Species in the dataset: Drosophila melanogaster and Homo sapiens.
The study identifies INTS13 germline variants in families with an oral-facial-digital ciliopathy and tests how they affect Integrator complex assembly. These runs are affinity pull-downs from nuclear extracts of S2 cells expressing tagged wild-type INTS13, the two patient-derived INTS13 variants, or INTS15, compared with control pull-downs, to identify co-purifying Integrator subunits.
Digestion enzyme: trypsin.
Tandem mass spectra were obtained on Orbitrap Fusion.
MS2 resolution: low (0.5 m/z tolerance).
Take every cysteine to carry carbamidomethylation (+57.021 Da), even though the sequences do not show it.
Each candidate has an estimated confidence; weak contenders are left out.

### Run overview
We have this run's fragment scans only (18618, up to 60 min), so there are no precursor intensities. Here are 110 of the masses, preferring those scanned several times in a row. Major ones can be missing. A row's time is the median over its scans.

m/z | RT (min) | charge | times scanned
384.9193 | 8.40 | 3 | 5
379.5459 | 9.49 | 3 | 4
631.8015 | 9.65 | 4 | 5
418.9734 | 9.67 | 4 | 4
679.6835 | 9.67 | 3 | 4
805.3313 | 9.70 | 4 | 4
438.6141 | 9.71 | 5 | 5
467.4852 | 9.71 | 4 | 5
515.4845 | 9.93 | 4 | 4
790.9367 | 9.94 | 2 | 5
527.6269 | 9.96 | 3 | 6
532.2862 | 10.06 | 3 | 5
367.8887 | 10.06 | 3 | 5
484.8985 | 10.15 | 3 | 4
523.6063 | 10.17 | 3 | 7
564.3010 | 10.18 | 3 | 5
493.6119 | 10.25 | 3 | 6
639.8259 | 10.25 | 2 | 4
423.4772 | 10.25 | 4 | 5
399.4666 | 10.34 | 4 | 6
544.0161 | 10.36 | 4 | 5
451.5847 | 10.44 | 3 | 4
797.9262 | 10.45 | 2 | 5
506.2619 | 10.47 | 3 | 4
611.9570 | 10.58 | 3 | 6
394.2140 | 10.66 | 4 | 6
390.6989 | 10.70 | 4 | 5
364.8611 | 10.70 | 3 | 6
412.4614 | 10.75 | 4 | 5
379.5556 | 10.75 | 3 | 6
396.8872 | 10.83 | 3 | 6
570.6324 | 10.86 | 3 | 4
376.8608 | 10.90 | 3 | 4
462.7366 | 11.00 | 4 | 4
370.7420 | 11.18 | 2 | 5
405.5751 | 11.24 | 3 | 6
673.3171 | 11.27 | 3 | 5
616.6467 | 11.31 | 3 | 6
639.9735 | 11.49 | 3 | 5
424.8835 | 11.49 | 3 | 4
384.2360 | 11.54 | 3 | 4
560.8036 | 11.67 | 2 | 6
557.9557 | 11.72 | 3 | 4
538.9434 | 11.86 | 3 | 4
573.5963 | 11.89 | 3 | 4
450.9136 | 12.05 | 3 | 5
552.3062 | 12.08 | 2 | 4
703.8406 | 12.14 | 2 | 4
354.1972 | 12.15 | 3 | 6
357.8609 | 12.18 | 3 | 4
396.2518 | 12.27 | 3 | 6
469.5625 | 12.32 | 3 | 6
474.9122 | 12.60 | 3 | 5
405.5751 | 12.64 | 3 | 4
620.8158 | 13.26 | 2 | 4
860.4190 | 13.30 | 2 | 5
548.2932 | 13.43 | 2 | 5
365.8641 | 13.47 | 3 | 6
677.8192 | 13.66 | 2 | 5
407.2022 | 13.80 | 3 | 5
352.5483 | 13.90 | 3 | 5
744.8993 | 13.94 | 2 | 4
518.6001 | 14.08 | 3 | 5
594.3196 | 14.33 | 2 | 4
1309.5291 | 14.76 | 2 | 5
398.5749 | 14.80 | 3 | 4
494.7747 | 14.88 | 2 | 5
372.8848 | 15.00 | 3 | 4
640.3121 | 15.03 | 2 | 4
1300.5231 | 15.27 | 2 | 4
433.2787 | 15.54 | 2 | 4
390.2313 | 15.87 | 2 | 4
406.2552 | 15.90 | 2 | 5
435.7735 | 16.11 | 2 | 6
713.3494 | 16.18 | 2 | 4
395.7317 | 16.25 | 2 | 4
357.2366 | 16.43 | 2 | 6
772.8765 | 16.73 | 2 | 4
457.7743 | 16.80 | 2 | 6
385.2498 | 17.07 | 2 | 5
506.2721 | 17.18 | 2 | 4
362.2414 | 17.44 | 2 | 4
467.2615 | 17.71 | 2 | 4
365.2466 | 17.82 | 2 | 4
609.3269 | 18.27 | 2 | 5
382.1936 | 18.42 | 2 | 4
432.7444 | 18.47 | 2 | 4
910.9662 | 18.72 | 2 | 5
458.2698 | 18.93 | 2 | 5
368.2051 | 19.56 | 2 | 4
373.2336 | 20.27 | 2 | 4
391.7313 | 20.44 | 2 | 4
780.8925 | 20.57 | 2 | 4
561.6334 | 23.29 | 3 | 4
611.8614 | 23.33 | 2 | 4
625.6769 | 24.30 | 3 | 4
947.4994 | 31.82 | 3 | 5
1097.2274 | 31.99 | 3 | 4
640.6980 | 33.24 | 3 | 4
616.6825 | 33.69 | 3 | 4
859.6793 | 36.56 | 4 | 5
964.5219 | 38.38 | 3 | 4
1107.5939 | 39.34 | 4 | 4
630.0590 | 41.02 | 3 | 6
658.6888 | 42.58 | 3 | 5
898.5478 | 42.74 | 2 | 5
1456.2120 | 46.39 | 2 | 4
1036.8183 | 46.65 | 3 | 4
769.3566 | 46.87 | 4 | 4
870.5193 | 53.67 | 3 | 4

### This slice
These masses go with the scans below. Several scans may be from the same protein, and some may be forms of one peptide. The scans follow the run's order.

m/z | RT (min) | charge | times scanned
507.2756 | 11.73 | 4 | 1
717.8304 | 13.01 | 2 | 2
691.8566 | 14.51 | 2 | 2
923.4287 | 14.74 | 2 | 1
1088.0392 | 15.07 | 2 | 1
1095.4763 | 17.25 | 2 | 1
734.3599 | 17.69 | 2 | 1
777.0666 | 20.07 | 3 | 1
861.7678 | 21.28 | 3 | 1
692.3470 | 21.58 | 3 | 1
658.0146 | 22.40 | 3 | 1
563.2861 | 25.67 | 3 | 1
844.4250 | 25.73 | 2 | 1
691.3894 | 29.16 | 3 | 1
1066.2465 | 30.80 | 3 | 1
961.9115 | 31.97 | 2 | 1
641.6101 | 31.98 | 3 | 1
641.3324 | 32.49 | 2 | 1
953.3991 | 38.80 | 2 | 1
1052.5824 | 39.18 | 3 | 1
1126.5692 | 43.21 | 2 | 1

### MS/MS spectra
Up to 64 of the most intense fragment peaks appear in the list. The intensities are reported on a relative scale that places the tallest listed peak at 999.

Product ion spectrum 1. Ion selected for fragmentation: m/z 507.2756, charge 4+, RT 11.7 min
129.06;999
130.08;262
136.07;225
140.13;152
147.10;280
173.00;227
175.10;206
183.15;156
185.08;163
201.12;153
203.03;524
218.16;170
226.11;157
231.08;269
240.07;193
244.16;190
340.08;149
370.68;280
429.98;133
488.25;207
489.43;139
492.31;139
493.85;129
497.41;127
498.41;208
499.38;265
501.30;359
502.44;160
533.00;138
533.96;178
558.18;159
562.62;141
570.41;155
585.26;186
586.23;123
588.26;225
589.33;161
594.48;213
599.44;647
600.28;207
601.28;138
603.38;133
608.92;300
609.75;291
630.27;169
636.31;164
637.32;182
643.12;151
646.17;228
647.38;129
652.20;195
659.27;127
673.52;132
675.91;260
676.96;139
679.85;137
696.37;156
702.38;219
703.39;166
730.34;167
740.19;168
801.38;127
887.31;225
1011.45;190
Call: TESTEKPNKPLVNGEAIAK (very strong, 99%)
Peak identities: 129.06 is y1-H2O, 147.10 is y1, 201.12 is y2-NH3, 203.03 is a2, 218.16 is y2, 231.08 is b2, 499.38 is b9-H2O²⁺ or b14³⁺, 570.41 is y11²⁺ or y16³⁺, 588.26 is y6, 599.44 is y17³⁺, 659.27 is b6-NH3, 675.91 is y13²⁺, 702.38 is y7, 740.19 is y14²⁺, 801.38 is y8, 887.31 is b8, 1011.45 is y10

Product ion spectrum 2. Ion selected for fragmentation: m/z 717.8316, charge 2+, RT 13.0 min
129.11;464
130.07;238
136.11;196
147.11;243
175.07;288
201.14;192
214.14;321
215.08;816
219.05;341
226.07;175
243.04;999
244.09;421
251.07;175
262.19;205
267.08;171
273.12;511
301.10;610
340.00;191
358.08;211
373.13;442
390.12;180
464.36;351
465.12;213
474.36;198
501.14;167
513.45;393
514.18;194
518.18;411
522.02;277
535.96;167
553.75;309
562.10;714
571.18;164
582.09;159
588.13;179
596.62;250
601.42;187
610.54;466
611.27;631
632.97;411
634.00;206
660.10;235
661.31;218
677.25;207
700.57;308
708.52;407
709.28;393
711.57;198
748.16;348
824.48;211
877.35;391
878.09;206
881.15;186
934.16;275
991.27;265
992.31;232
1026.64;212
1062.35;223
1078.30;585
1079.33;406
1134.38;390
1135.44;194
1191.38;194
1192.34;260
Call: HYTVLCGCAPEK (strong, 95%)
Peak identities: 129.11 is y1-H2O, 136.11 is imm Y, 147.11 is y1, 273.12 is a2, 301.10 is b2, 373.13 is y3, 501.14 is b4, 708.52 is precursor-H2O²⁺, 934.16 is y8, 991.27 is b8, 1062.35 is b9, 1134.38 is y10, 1135.44 is y10+i

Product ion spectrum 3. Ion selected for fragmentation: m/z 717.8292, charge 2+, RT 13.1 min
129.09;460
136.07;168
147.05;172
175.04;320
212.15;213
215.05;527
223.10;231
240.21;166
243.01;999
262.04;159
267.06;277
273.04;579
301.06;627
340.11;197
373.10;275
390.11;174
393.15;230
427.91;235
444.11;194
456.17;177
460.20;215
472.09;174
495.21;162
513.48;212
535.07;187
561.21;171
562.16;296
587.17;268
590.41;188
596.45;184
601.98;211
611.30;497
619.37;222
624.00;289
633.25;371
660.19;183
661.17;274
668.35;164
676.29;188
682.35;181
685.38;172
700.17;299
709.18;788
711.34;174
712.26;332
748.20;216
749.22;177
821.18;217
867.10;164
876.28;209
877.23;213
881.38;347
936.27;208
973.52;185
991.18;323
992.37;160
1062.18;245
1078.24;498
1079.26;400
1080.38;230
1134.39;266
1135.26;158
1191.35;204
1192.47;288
Same precursor as scan 2 and at about the same time. The peaks in common include scan 2's b2, b8, y1, y3 and y10.
Call: HYTVLCGCAPEK (very strong, 99%)
Peak identities: 136.07 is imm Y, 147.05 is y1, 273.04 is a2, 301.06 is b2, 373.10 is y3, 444.11 is y4, 587.17 is y5-NH3, 661.17 is y6, 709.18 is precursor-H2O²⁺, 821.18 is y7, 991.18 is b8, 992.37 is b8+i, 1134.39 is y10, 1135.26 is y10+i

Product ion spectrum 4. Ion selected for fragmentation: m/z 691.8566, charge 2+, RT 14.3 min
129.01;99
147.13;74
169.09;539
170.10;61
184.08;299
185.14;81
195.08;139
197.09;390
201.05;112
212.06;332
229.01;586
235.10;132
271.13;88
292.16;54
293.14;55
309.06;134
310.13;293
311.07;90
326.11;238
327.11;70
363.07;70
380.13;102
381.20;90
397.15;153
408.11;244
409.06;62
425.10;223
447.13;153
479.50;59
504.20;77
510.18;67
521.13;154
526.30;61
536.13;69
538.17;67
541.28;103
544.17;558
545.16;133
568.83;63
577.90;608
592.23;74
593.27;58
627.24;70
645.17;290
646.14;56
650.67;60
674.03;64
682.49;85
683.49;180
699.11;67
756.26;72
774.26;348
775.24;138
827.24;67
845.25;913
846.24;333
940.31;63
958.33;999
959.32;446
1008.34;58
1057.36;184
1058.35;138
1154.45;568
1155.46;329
Call: NNPVLAETPHYK (very strong, 99%)
Peak identities: 129.01 is y1-H2O, 147.13 is y1, 201.05 is a2, 212.06 is b2-NH3, 229.01 is b2, 292.16 is y2-H2O, 293.14 is y2-NH3, 309.06 is b3-NH3, 310.13 is y2, 326.11 is b3, 397.15 is a4, 408.11 is b4-NH3, 409.06 is b4-NH3+i, 425.10 is b4, 447.13 is y3, 510.18 is a5, 521.13 is b5-NH3, 526.30 is y4-H2O, 538.17 is b5, 544.17 is y4, 545.16 is y4+i, 568.83 is y10-H2O²⁺, 577.90 is y10²⁺, 592.23 is b6-NH3, 627.24 is y5-H2O, 645.17 is y5, 646.14 is y5+i, 756.26 is y6-H2O, 774.26 is y6, 775.24 is y6+i, 827.24 is y7-H2O, 845.25 is y7, 846.24 is y7+i, 940.31 is y8-H2O, 958.33 is y8, 959.32 is y8+i, 1057.36 is y9, 1058.35 is y9+i, 1154.45 is y10, 1155.46 is y10+i

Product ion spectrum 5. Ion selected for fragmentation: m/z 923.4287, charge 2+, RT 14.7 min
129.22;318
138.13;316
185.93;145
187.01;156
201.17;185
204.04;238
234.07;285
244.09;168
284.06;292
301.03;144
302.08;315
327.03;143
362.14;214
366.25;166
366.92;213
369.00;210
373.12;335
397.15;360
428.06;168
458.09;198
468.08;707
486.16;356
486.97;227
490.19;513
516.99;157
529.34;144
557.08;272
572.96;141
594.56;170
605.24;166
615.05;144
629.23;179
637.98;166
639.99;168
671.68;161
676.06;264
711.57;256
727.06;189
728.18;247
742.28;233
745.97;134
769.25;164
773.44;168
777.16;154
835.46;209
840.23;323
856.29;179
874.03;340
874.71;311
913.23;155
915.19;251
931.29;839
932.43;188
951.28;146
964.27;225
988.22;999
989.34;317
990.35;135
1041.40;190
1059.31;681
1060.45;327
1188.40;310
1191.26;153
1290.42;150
Call: EGDLAATEAGPGTADGAGASK (very strong, 99%)
Peak identities: 187.01 is b2, 234.07 is y2, 284.06 is b3-H2O, 302.08 is b3, 362.14 is y4, 397.15 is b4-H2O, 458.09 is a5, 468.08 is b5-H2O, 486.16 is b5, 490.19 is y6, 557.08 is b6, 594.56 is y14²⁺, 605.24 is y7, 676.06 is y8, 769.25 is b8-H2O, 777.16 is y9, 840.23 is b9-H2O, 913.23 is y11-H2O, 915.19 is b10, 931.29 is y11, 932.43 is y11+i, 988.22 is y12, 989.34 is y12+i, 1041.40 is y13-H2O or a12, 1059.31 is y13, 1060.45 is y13+i, 1188.40 is y14

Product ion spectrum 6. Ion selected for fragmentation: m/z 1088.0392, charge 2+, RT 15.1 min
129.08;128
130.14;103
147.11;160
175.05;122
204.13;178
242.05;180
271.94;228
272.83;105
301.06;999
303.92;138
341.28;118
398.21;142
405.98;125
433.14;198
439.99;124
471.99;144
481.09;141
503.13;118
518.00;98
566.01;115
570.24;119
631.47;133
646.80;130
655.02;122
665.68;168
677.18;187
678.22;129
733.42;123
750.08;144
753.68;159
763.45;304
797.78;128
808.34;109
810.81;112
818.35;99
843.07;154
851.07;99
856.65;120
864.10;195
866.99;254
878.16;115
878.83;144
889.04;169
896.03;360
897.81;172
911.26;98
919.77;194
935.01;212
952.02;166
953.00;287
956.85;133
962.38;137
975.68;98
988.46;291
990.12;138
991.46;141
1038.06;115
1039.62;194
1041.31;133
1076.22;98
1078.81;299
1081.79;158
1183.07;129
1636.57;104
Call: TVAIGTQGSGHSMSVASTTTPGK (strong, 90%)
Peak identities: 129.08 is y1-H2O, 147.11 is y1, 204.13 is y2, 271.94 is b3, 301.06 is y3, 503.13 is y5, 896.03 is y19²⁺, 991.46 is b11-H2O

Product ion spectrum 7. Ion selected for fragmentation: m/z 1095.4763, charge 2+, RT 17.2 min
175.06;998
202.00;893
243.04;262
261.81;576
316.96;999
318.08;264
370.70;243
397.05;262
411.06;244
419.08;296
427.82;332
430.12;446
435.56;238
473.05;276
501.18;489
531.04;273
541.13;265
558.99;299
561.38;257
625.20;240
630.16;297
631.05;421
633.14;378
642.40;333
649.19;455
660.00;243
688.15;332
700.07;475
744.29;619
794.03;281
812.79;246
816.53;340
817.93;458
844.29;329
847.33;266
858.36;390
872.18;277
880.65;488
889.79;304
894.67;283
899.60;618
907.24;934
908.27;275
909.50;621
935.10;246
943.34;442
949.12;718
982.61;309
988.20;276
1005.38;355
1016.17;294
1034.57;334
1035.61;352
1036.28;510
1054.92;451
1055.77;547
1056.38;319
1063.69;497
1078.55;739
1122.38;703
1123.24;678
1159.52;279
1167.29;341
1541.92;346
Call: NSDIETCTM(+15.99)SQYNEQVVR (very strong, 99%)
Peak identities: 175.06 is y1, 202.00 is b2, 316.96 is b3, 430.12 is b4, 501.18 is y4, 531.04 is a5, 541.13 is b5-H2O, 558.99 is b5, 630.16 is y5, 660.00 is b6, 744.29 is y6, 816.53 is y13²⁺, 907.24 is y7, 908.27 is y7+i, 1035.61 is y8, 1122.38 is y9

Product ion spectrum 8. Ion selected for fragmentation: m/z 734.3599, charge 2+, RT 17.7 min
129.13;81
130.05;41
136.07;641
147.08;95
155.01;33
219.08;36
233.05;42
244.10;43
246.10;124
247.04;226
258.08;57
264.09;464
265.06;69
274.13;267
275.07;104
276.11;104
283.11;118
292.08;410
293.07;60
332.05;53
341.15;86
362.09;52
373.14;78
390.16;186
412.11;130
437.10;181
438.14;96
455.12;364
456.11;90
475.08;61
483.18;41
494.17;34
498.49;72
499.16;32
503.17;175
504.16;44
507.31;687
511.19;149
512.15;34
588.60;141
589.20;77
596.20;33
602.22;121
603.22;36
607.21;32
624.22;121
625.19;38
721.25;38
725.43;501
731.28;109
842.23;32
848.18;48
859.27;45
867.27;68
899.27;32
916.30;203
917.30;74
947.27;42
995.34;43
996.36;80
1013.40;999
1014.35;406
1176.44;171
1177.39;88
Call: QYYPGQEVINEK (very strong, 99%)
Peak identities: 136.07 is imm Y, 147.08 is y1, 258.08 is y2-H2O, 264.09 is a2, 274.13 is b2-H2O, 276.11 is y2, 292.08 is b2, 373.14 is y3-NH3, 390.16 is y3, 437.10 is b3-H2O, 455.12 is b3, 456.11 is b3+i, 503.17 is y4, 504.16 is y4+i, 507.31 is y9²⁺, 588.60 is y10²⁺, 602.22 is y5, 603.22 is y5+i, 725.43 is precursor-H2O²⁺, 731.28 is y6, 848.18 is b7-H2O, 859.27 is y7, 899.27 is y8-NH3, 916.30 is y8, 917.30 is y8+i, 947.27 is b8-H2O, 995.34 is y9-H2O, 996.36 is y9-NH3, 1013.40 is y9, 1014.35 is y9+i, 1176.44 is y10, 1177.39 is y10+i

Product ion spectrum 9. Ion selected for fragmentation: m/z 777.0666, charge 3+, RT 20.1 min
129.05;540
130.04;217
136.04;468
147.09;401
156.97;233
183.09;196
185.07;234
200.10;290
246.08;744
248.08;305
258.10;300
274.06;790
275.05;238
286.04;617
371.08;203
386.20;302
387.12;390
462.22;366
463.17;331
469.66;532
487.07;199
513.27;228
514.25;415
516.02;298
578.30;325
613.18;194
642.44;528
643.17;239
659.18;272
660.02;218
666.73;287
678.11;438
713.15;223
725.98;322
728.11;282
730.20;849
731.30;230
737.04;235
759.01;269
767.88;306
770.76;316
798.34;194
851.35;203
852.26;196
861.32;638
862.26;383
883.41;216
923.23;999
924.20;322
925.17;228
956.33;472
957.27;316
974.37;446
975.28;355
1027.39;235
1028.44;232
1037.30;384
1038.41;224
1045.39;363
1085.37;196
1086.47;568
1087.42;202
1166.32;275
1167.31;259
Call: KALSSPDVSAAQEAIMAQQQQK (very strong, 99%)
Peak identities: 147.09 is y1, 156.97 is b3²⁺, 200.10 is b2, 275.05 is y2, 487.07 is b5, 514.25 is b11²⁺, 578.30 is b12²⁺, 659.18 is y5, 678.11 is b14²⁺, 713.15 is y6-NH3, 730.20 is y6, 731.30 is y6+i, 798.34 is b8, 861.32 is y7, 862.26 is y7+i, 956.33 is b10, 957.27 is b10+i, 974.37 is y8, 975.28 is y8+i, 1027.39 is b11, 1045.39 is y9

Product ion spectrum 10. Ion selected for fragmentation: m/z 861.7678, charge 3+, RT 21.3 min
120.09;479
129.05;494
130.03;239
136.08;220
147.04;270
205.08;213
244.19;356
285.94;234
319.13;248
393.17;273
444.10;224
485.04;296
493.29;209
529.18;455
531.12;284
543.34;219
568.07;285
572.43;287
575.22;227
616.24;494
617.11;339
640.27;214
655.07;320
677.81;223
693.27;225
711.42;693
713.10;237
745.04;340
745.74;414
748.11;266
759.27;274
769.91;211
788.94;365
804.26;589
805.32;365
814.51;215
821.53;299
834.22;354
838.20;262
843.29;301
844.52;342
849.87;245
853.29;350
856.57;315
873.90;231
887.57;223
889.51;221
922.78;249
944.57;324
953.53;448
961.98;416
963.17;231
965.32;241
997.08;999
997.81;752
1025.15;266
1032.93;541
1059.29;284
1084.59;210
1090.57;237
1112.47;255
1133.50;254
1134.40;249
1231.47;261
Call: FGNSNASCGLSGVTPTTKPSAGVFVK (very strong, 99%)
Peak identities: 120.09 is imm F, 129.05 is y1-H2O, 147.04 is y1, 205.08 is b2, 319.13 is b3, 393.17 is y3, 568.07 is y11²⁺, 745.04 is y15²⁺, 804.26 is y8, 805.32 is y8+i, 838.20 is b8, 873.90 is y18²⁺, 953.53 is y19²⁺, 997.08 is y20²⁺, 1032.93 is y21²⁺, 1133.50 is y23²⁺, 1231.47 is y12

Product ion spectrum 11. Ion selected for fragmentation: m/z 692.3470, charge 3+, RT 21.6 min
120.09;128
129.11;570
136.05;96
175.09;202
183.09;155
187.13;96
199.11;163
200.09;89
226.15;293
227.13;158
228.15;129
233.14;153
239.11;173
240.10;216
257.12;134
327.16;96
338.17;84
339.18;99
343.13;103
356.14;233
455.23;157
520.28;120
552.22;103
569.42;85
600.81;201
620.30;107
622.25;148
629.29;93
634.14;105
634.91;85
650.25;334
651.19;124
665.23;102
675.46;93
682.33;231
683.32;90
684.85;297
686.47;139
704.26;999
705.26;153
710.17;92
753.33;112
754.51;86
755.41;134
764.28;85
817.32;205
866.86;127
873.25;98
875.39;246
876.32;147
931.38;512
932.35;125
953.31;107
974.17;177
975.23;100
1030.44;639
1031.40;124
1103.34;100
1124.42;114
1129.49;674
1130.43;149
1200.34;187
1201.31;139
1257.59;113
Call: EGRPPLPKPETYMCLMR (very strong, 99%)
Peak identities: 136.05 is imm Y, 175.09 is y1, 187.13 is b2, 343.13 is b3, 552.22 is y8²⁺, 600.81 is y9²⁺, 650.25 is b6, 651.19 is b6+i, 665.23 is y10²⁺, 686.47 is precursor-H2O³⁺, 704.26 is y11-H2O²⁺, 710.17 is y5, 866.86 is y14²⁺, 873.25 is y6, 875.39 is b8, 876.32 is b8+i, 1103.34 is y8, 1200.34 is y9, 1201.31 is y9+i

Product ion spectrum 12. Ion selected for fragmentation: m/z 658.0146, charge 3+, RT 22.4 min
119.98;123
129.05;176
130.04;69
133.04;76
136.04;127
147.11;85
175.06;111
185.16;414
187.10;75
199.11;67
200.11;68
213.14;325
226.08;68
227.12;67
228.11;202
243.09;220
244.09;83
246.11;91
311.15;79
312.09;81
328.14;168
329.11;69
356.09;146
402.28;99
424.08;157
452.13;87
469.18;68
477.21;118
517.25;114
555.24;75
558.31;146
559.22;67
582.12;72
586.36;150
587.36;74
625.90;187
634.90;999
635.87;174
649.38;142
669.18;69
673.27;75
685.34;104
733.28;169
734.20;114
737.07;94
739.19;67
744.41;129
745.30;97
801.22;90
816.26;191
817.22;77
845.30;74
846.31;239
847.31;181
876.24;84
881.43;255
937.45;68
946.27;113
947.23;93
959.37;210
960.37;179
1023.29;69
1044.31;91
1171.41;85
Call: LVVQYTPPQTTADFVHR (very strong, 99%)
Peak identities: 119.98 is imm F, 136.04 is imm Y, 175.06 is y1, 185.16 is a2, 213.14 is b2, 312.09 is y2 or b3, 555.24 is b10-H2O²⁺, 558.31 is y4, 559.22 is y4+i, 586.36 is y10²⁺ or b5-NH3, 625.90 is y11-H2O²⁺, 634.90 is y11²⁺, 673.27 is y5, 685.34 is y12²⁺, 744.41 is y6, 845.30 is y7, 946.27 is y8, 1171.41 is y10

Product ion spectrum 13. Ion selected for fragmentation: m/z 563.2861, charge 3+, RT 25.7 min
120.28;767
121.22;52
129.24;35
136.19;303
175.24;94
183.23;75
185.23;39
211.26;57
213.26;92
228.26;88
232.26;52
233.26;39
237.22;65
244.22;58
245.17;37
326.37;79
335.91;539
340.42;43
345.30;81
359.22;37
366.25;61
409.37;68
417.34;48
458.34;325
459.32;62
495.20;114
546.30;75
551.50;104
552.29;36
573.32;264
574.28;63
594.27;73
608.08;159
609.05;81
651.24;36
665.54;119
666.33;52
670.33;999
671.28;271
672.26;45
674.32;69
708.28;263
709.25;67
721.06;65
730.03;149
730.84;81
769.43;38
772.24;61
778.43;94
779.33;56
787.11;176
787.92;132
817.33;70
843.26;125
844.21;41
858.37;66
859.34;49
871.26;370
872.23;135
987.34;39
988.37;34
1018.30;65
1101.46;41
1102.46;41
Call: VHEEVGGYFPDLLGR (very strong, 99%)
Peak identities: 120.28 is imm F, 136.19 is imm Y, 175.24 is y1, 232.26 is y2, 237.22 is b2, 335.91 is y6²⁺, 345.30 is y3, 366.25 is b3, 409.37 is y7²⁺, 458.34 is y4, 459.32 is y4+i, 495.20 is b4, 573.32 is y5, 574.28 is y5+i, 594.27 is b5, 651.24 is b6, 670.33 is y6, 671.28 is y6+i, 708.28 is b7, 709.25 is b7+i, 871.26 is b8, 872.23 is b8+i

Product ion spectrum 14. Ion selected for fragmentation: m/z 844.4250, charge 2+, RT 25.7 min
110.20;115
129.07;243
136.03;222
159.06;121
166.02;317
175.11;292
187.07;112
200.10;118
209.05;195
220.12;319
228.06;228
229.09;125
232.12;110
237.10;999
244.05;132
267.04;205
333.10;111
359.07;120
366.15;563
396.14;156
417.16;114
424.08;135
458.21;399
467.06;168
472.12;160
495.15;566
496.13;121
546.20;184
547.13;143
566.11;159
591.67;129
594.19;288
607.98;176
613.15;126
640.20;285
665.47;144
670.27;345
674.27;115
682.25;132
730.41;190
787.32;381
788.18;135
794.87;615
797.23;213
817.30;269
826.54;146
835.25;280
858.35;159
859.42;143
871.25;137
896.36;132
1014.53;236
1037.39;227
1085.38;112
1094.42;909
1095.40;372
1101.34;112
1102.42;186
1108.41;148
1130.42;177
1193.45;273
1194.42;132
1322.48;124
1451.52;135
The same neutral mass as scan 13, in a different charge state and at about the same time. The peaks in common include that scan's b3, b4, b5, b8, y1, y2, y4 and y6.
Call: VHEEVGGYFPDLLGR (very strong, 99%)
Peak identities: 110.20 is imm H, 136.03 is imm Y, 175.11 is y1, 209.05 is a2, 232.12 is y2, 237.10 is b2, 366.15 is b3, 458.21 is y4, 467.06 is a4, 495.15 is b4, 496.13 is b4+i, 566.11 is a5, 594.19 is b5, 670.27 is y6, 794.87 is y14²⁺, 817.30 is y7, 835.25 is precursor-H2O²⁺, 871.25 is b8, 1037.39 is y9, 1094.42 is y10, 1095.40 is y10+i, 1193.45 is y11, 1194.42 is y11+i, 1322.48 is y12, 1451.52 is y13

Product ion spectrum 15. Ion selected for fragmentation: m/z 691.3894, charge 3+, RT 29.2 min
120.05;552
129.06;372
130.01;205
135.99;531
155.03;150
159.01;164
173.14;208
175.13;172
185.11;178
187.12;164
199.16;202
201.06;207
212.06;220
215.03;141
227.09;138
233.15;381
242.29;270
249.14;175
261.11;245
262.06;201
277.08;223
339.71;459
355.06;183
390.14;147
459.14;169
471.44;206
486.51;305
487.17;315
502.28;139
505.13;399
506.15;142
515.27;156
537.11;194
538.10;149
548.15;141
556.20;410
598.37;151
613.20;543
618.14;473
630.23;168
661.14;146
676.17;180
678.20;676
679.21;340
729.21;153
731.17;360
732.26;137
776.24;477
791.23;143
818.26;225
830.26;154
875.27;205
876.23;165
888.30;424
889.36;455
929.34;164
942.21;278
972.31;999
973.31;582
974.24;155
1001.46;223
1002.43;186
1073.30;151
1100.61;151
Call: LVKPYTWIVPGSLLGGESR (very strong, 99%)
Peak identities: 135.99 is imm Y, 159.01 is imm W, 487.17 is y10²⁺, 505.13 is y5, 506.15 is y5+i, 618.14 is y6, 731.17 is y7, 732.26 is y7+i, 818.26 is y8, 875.27 is y9, 888.30 is b7, 972.31 is y10, 973.31 is y10+i, 1001.46 is b8, 1100.61 is b9

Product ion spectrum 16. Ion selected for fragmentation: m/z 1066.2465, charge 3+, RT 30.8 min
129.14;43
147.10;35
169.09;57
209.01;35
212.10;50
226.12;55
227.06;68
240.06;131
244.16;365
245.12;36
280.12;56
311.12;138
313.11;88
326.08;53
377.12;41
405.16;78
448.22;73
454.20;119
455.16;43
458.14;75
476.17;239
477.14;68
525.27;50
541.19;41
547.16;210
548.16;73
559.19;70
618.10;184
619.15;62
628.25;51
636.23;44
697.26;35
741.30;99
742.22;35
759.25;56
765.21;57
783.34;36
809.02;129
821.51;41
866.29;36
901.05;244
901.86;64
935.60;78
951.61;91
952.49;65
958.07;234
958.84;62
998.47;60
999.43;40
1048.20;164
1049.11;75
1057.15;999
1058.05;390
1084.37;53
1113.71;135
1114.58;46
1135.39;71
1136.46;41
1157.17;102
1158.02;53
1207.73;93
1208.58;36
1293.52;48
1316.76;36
Call: EPVPAAAFTSLPNTPSPLISAHSTLATAPIPK (very strong, 99%)
Peak identities: 129.14 is y1-H2O, 147.10 is y1, 209.01 is b2-H2O, 226.12 is y2-H2O, 227.06 is b2, 244.16 is y2, 326.08 is b3, 405.16 is b4-H2O, 454.20 is y4, 455.16 is y4+i, 476.17 is b5-H2O, 477.14 is b5-H2O+i, 525.27 is y5, 547.16 is b6-H2O, 548.16 is b6-H2O+i, 636.23 is b7, 783.34 is b8, 809.02 is y16²⁺, 901.05 is y18²⁺, 951.61 is y19²⁺, 958.07 is y29³⁺, 998.47 is y10, 999.43 is y10+i, 1048.20 is y21-H2O²⁺, 1057.15 is y21²⁺, 1084.37 is b11, 1113.71 is y22²⁺, 1157.17 is y23²⁺, 1207.73 is y24²⁺, 1316.76 is y26²⁺

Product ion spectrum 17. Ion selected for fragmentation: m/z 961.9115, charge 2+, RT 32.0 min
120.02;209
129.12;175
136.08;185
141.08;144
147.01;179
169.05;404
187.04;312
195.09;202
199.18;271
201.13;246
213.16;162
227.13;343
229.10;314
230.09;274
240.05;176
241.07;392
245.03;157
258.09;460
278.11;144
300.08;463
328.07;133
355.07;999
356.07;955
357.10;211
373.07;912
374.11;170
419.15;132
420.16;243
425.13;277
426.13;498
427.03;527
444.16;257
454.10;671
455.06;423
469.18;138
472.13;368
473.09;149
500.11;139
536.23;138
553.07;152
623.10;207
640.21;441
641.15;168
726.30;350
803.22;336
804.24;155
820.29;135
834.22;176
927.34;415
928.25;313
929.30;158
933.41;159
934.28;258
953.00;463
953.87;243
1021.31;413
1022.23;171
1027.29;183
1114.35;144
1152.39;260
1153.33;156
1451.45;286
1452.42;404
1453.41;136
Call: QEDVPAMMSMYSQFMK (very strong, 99%)
Peak identities: 120.02 is imm F, 129.12 is y1-H2O, 136.08 is imm Y, 147.01 is y1, 240.05 is b2-H2O, 241.07 is b2-NH3, 258.09 is b2, 278.11 is y2, 355.07 is b3-H2O, 373.07 is b3, 374.11 is b3+i, 425.13 is y3, 444.16 is a4, 454.10 is b4-H2O, 472.13 is b4, 473.09 is b4+i, 536.23 is y4-NH3, 553.07 is y4, 623.10 is b6-NH3, 640.21 is y5 or b6, 726.30 is y12²⁺, 803.22 is y6, 804.24 is y6+i, 934.28 is y7, 953.00 is precursor-H2O²⁺, 1021.31 is y8, 1022.23 is y8+i, 1152.39 is y9, 1153.33 is y9+i, 1451.45 is y12

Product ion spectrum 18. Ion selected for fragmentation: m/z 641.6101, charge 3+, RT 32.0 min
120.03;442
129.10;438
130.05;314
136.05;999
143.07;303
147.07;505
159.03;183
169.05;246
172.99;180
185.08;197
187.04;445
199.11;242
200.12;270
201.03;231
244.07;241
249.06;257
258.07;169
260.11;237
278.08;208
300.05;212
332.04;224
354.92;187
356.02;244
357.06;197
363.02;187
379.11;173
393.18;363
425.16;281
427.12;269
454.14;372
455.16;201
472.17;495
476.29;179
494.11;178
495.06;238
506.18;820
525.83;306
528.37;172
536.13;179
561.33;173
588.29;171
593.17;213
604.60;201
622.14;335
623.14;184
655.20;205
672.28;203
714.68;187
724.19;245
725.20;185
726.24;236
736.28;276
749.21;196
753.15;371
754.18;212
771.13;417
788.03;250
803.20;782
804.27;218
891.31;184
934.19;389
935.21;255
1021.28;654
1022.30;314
The same neutral mass as scan 17, at another charge and at about the same time. The peaks in common include that scan's b4, y1, y2, y3, y6, y7, y8 and y12²⁺.
Call: QEDVPAMMSMYSQFMK (very strong, 99%)
Peak identities: 120.03 is imm F, 136.05 is imm Y, 147.07 is y1, 258.07 is b2, 278.08 is y2, 354.92 is b3-H2O, 356.02 is b3-NH3, 425.16 is y3, 454.14 is b4-H2O, 472.17 is b4, 495.06 is b9²⁺, 536.13 is y4-NH3, 622.14 is b6-H2O or y5-H2O, 726.24 is y12²⁺, 753.15 is b7-H2O, 771.13 is b7, 803.20 is y6, 804.27 is y6+i, 934.19 is y7, 935.21 is y7+i, 1021.28 is y8, 1022.30 is y8+i

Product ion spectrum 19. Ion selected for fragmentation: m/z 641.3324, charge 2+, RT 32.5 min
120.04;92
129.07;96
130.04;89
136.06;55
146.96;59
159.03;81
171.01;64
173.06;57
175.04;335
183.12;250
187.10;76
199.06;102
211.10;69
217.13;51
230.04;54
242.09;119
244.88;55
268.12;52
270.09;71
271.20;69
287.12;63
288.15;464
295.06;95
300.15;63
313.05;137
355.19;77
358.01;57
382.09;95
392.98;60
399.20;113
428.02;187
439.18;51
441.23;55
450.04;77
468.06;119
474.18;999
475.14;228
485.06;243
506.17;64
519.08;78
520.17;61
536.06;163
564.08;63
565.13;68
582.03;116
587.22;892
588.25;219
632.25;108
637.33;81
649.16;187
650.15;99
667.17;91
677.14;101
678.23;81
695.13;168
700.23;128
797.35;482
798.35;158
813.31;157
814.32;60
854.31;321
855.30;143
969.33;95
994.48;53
Call: (-17.03)-QSNDGPILWIR (very strong, 99%)
Peak identities: 159.03 is imm W, 171.01 is a2, 175.04 is y1, 199.06 is b2, 270.09 is y2-H2O, 288.15 is y2, 295.06 is b3-H2O, 313.05 is b3, 399.20 is y6²⁺, 428.02 is b4, 468.06 is b5-NH3, 474.18 is y3, 475.14 is y3+i, 485.06 is b5, 564.08 is b6-H2O, 565.13 is b6-NH3, 582.03 is b6, 587.22 is y4, 588.25 is y4+i, 632.25 is precursor-H2O²⁺, 667.17 is a7, 677.14 is b7-H2O, 695.13 is b7, 700.23 is y5, 797.35 is y6, 798.35 is y6+i, 854.31 is y7, 855.30 is y7+i, 969.33 is y8, 994.48 is b9

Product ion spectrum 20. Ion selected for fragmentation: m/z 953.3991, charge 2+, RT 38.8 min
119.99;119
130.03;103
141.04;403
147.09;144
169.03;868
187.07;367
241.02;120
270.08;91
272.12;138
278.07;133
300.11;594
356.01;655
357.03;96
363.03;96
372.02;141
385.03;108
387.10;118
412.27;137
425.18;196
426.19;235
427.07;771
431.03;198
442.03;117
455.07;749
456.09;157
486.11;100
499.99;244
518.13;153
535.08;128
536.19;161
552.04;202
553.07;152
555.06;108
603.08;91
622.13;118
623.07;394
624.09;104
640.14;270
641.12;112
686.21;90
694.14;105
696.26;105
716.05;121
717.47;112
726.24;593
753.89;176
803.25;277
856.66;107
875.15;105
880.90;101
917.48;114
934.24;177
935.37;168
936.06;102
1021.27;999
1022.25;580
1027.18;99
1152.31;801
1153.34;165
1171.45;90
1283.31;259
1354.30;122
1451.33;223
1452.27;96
Relative to scan 17, this peptide measures about 17.02 Da lighter. Recurring here: scan 17's y2, y3, y6, y7, y8, y9, y12 and y12²⁺. Moved by the same mass: that scan's b2 to 241.02, b3 to 356.01, b4 to 455.07.
Call: (-17.03)-QEDVPAMMSMYSQFMK (very strong, 99%)
Peak identities: 119.99 is imm F, 147.09 is y1, 241.02 is b2, 278.07 is y2, 356.01 is b3, 357.03 is b3+i, 425.18 is y3, 427.07 is a4, 455.07 is b4, 456.09 is b4+i, 535.08 is b5-NH3 or y4-H2O, 552.04 is b5, 622.13 is y5-H2O, 623.07 is b6, 624.09 is b6+i, 640.14 is y5, 641.12 is y5+i, 726.24 is y12²⁺, 803.25 is y6, 934.24 is y7, 1021.27 is y8, 1022.25 is y8+i, 1152.31 is y9, 1153.34 is y9+i, 1283.31 is y10, 1354.30 is y11, 1451.33 is y12, 1452.27 is y12+i

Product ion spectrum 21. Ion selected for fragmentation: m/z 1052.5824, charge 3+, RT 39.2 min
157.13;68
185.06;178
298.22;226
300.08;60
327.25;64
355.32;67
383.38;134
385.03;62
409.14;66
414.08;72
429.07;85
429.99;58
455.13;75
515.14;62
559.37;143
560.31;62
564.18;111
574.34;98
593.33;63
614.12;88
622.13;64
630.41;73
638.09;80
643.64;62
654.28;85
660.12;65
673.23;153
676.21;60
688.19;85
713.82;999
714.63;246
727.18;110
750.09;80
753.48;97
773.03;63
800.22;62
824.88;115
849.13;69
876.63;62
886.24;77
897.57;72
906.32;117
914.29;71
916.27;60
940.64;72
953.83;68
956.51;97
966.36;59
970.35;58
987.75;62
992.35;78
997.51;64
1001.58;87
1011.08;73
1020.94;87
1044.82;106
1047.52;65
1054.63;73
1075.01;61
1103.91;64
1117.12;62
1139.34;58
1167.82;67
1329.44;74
Call: unidentified

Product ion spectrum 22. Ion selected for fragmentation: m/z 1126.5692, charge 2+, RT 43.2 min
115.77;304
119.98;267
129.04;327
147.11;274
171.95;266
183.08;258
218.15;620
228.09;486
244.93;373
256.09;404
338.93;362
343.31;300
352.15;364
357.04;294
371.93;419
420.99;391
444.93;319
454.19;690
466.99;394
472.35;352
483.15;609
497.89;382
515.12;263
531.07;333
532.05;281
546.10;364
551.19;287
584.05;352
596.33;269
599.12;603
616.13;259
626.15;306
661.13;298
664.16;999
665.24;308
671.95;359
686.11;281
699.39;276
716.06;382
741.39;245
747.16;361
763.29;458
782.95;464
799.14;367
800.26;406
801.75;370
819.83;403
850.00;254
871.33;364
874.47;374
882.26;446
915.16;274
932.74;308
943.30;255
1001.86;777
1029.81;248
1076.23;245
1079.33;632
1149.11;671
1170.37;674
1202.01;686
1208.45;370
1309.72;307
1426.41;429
Call: ATDENIALAFQDLSVLMAMAK (strong, 90%)
Peak identities: 119.98 is imm F, 129.04 is y1-H2O, 147.11 is y1, 218.15 is y2, 531.07 is b5, 551.19 is y5, 616.13 is a6, 626.15 is b6-H2O, 664.16 is y6, 665.24 is y6+i, 763.29 is y7, 882.26 is b9-NH3

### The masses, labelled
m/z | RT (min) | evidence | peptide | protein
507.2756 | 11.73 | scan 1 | TESTEKPNKPLVNGEAIAK | Uncharacterized protein, isoform B (B7YZX6)
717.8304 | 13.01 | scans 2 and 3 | HYTVLCGCAPEK | Kdm5
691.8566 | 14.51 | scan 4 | NNPVLAETPHYK | Uncharacterized protein, isoform B (B7YZX6)
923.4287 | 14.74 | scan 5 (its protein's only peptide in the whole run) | EGDLAATEAGPGTADGAGASK | bif (rests on one peptide)
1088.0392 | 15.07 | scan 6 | TVAIGTQGSGHSMSVASTTTPGK | Kdm5
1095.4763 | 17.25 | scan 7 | NSDIETCTM(+15.99)SQYNEQVVR | Uncharacterized protein, isoform B (B7YZX6)
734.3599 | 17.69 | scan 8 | QYYPGQEVINEK | Uncharacterized protein, isoform B (B7YZX6)
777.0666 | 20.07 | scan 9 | KALSSPDVSAAQEAIMAQQQQK | Kdm5
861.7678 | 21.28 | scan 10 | FGNSNASCGLSGVTPTTKPSAGVFVK | Kdm5
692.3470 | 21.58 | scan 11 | EGRPPLPKPETYMCLMR | Srp14-RB
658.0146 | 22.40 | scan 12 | LVVQYTPPQTTADFVHR | CG8611
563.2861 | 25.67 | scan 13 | VHEEVGGYFPDLLGR | Uncharacterized protein, isoform B (B7YZX6)
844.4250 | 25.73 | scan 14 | VHEEVGGYFPDLLGR | Uncharacterized protein, isoform B (B7YZX6)
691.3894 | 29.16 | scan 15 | LVKPYTWIVPGSLLGGESR | CG8611
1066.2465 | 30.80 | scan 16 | EPVPAAAFTSLPNTPSPLISAHSTLATAPIPK | Uncharacterized protein, isoform B (B7YZX6)
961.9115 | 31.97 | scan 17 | QEDVPAMMSMYSQFMK | Srp14-RB
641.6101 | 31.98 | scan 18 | QEDVPAMMSMYSQFMK | Srp14-RB
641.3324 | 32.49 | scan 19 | (-17.03)-QSNDGPILWIR | Uncharacterized protein, isoform B (B7YZX6)
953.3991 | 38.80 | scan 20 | (-17.03)-QEDVPAMMSMYSQFMK | Srp14-RB
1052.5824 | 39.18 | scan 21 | unknown | -
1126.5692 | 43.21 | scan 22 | ATDENIALAFQDLSVLMAMAK | Vps36

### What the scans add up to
- Scans 1, 4, 7, 8, 13, 14, 16 and 19: 7 peptides of Uncharacterized protein, isoform B (Dmel\CG10600, B7YZX6). These scans cover residues 384-402, 625-642, 663-677, 702-712, 884-907 and 1216-1247 of its 1406 residues.
- Scans 2, 3, 6, 9 and 10: 4 peptides of Lysine-specific demethylase 5 (Kdm5, Q9VMJ7). These scans cover residues 369-394, 856-867, 1398-1419 and 1808-1830 of its 1838 residues.
- Scans 11, 17, 18 and 20: 2 peptides of Signal recognition particle 14 kDa protein (Srp14-RB, C7LAA2). These scans cover residues 54-70 and 84-99 of its 120 residues.
- Scans 12 and 15: 2 peptides of Probable ATP-dependent RNA helicase CG8611 (CG8611, Q86B47). These scans cover residues 425-443 and 725-741 of its 975 residues.